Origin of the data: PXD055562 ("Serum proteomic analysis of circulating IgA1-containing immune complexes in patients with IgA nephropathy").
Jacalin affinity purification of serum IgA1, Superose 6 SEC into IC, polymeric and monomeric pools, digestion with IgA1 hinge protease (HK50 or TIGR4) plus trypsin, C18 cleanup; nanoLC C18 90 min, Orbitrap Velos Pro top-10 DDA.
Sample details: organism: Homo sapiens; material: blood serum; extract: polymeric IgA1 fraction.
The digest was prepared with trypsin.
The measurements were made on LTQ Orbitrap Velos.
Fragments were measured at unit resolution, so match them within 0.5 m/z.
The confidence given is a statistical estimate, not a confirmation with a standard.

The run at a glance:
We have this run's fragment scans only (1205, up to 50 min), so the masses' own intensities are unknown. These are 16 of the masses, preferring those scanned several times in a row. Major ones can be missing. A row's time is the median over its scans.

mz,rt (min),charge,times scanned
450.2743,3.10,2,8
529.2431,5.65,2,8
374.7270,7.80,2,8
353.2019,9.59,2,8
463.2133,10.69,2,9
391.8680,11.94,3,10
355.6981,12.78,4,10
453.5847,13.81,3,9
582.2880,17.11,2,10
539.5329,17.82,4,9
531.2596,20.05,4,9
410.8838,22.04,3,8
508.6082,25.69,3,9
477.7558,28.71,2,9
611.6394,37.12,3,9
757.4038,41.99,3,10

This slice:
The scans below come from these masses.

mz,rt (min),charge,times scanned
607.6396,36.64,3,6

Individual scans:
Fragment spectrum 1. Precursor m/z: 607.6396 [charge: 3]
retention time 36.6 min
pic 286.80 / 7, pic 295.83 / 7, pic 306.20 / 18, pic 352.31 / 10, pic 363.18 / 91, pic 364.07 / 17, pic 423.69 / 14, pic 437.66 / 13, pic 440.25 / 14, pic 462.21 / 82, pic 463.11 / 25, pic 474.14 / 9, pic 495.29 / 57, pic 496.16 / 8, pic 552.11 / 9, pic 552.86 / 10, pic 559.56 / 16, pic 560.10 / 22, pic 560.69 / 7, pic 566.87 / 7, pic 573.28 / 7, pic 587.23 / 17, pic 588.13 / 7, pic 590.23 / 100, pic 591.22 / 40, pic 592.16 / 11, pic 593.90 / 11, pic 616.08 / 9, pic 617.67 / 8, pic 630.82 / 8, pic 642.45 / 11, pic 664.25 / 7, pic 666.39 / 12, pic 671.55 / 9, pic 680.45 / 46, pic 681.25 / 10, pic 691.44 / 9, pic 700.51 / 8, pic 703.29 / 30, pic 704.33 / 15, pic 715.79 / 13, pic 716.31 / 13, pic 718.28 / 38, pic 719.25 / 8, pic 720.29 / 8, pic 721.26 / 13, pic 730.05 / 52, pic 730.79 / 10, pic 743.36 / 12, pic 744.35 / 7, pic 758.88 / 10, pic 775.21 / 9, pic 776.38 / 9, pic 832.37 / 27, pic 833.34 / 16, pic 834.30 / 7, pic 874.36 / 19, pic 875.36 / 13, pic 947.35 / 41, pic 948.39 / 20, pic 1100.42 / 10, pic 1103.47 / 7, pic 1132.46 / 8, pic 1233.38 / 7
Fragment ions:
306.20	y2
363.18	y3
462.21	y4
590.23	y5
295.83	y5(2+)
703.29	y6
352.31	y6(2+)
832.37	y7
947.35	y8
474.14	y8(2+)
1103.47	y10
552.11	y10(2+)
617.67	y11(2+)
691.44	y12(2+)
440.25	b4
587.23	b5
718.28	b6
775.21	b7
874.36	b8
437.66	b8(2+)
495.29	b9(2+)
560.10	b10(2+)
680.45	b12(2+)
730.05	b13(2+)
758.88	b14(2+)
573.28	y5-17
1100.42	b10-18
364.07	y3 M+1
463.11	y4 M+1
588.13	b5 M+1
591.22	y5 M+1
704.33	y6 M+1
719.25	b6 M+1
833.34	y7 M+1
875.36	b8 M+1
948.39	y8 M+1
ID: PKDVFMGVDELQVGMR
Confidence: 99%

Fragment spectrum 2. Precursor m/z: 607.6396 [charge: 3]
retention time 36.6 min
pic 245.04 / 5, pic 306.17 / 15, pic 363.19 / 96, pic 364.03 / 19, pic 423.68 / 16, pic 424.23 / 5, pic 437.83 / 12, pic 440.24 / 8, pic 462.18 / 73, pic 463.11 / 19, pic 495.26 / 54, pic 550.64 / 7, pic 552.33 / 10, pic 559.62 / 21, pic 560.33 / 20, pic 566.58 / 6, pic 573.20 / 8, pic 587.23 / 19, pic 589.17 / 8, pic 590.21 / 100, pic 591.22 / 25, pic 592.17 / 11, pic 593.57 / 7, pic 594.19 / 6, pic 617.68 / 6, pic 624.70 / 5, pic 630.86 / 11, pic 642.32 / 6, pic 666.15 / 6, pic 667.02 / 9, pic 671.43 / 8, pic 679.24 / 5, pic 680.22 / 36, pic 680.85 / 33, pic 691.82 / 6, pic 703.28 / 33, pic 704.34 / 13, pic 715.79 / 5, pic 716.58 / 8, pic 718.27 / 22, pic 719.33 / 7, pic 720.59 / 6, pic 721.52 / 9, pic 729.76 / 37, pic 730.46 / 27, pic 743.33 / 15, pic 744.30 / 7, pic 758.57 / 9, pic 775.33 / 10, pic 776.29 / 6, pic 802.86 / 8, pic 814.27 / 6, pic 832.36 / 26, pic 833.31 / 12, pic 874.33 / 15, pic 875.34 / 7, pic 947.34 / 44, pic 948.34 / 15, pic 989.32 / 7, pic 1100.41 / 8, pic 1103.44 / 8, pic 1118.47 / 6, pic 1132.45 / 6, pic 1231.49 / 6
Same precursor as scan 1 and at about the same time. Recurring here: that scan's y4, y5, y6, y7, y8, y10, y10(2+) and y11(2+).
Fragment ions:
306.17	y2
363.19	y3
462.18	y4
590.21	y5
703.28	y6
832.36	y7
947.34	y8
1103.44	y10
552.33	y10(2+)
617.68	y11(2+)
440.24	b4
587.23	b5
718.27	b6
775.33	b7
874.33	b8
437.83	b8(2+)
989.32	b9
495.26	b9(2+)
1118.47	b10
559.62	b10(2+)
1231.49	b11
680.22	b12(2+)
729.76	b13(2+)
758.57	b14(2+)
573.20	y5-17
814.27	y7-18
1100.41	b10-18
550.64	b10-18(2+)
671.43	b12-18(2+)
364.03	y3 M+1
463.11	y4 M+1
591.22	y5 M+1
704.34	y6 M+1
719.33	b6 M+1
776.29	b7 M+1
833.31	y7 M+1
875.34	b8 M+1
948.34	y8 M+1
ID: PKDVFMGVDELQVGMR
Confidence: 99%

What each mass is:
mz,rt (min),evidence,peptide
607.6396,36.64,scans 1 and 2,PKDVFMGVDELQVGMR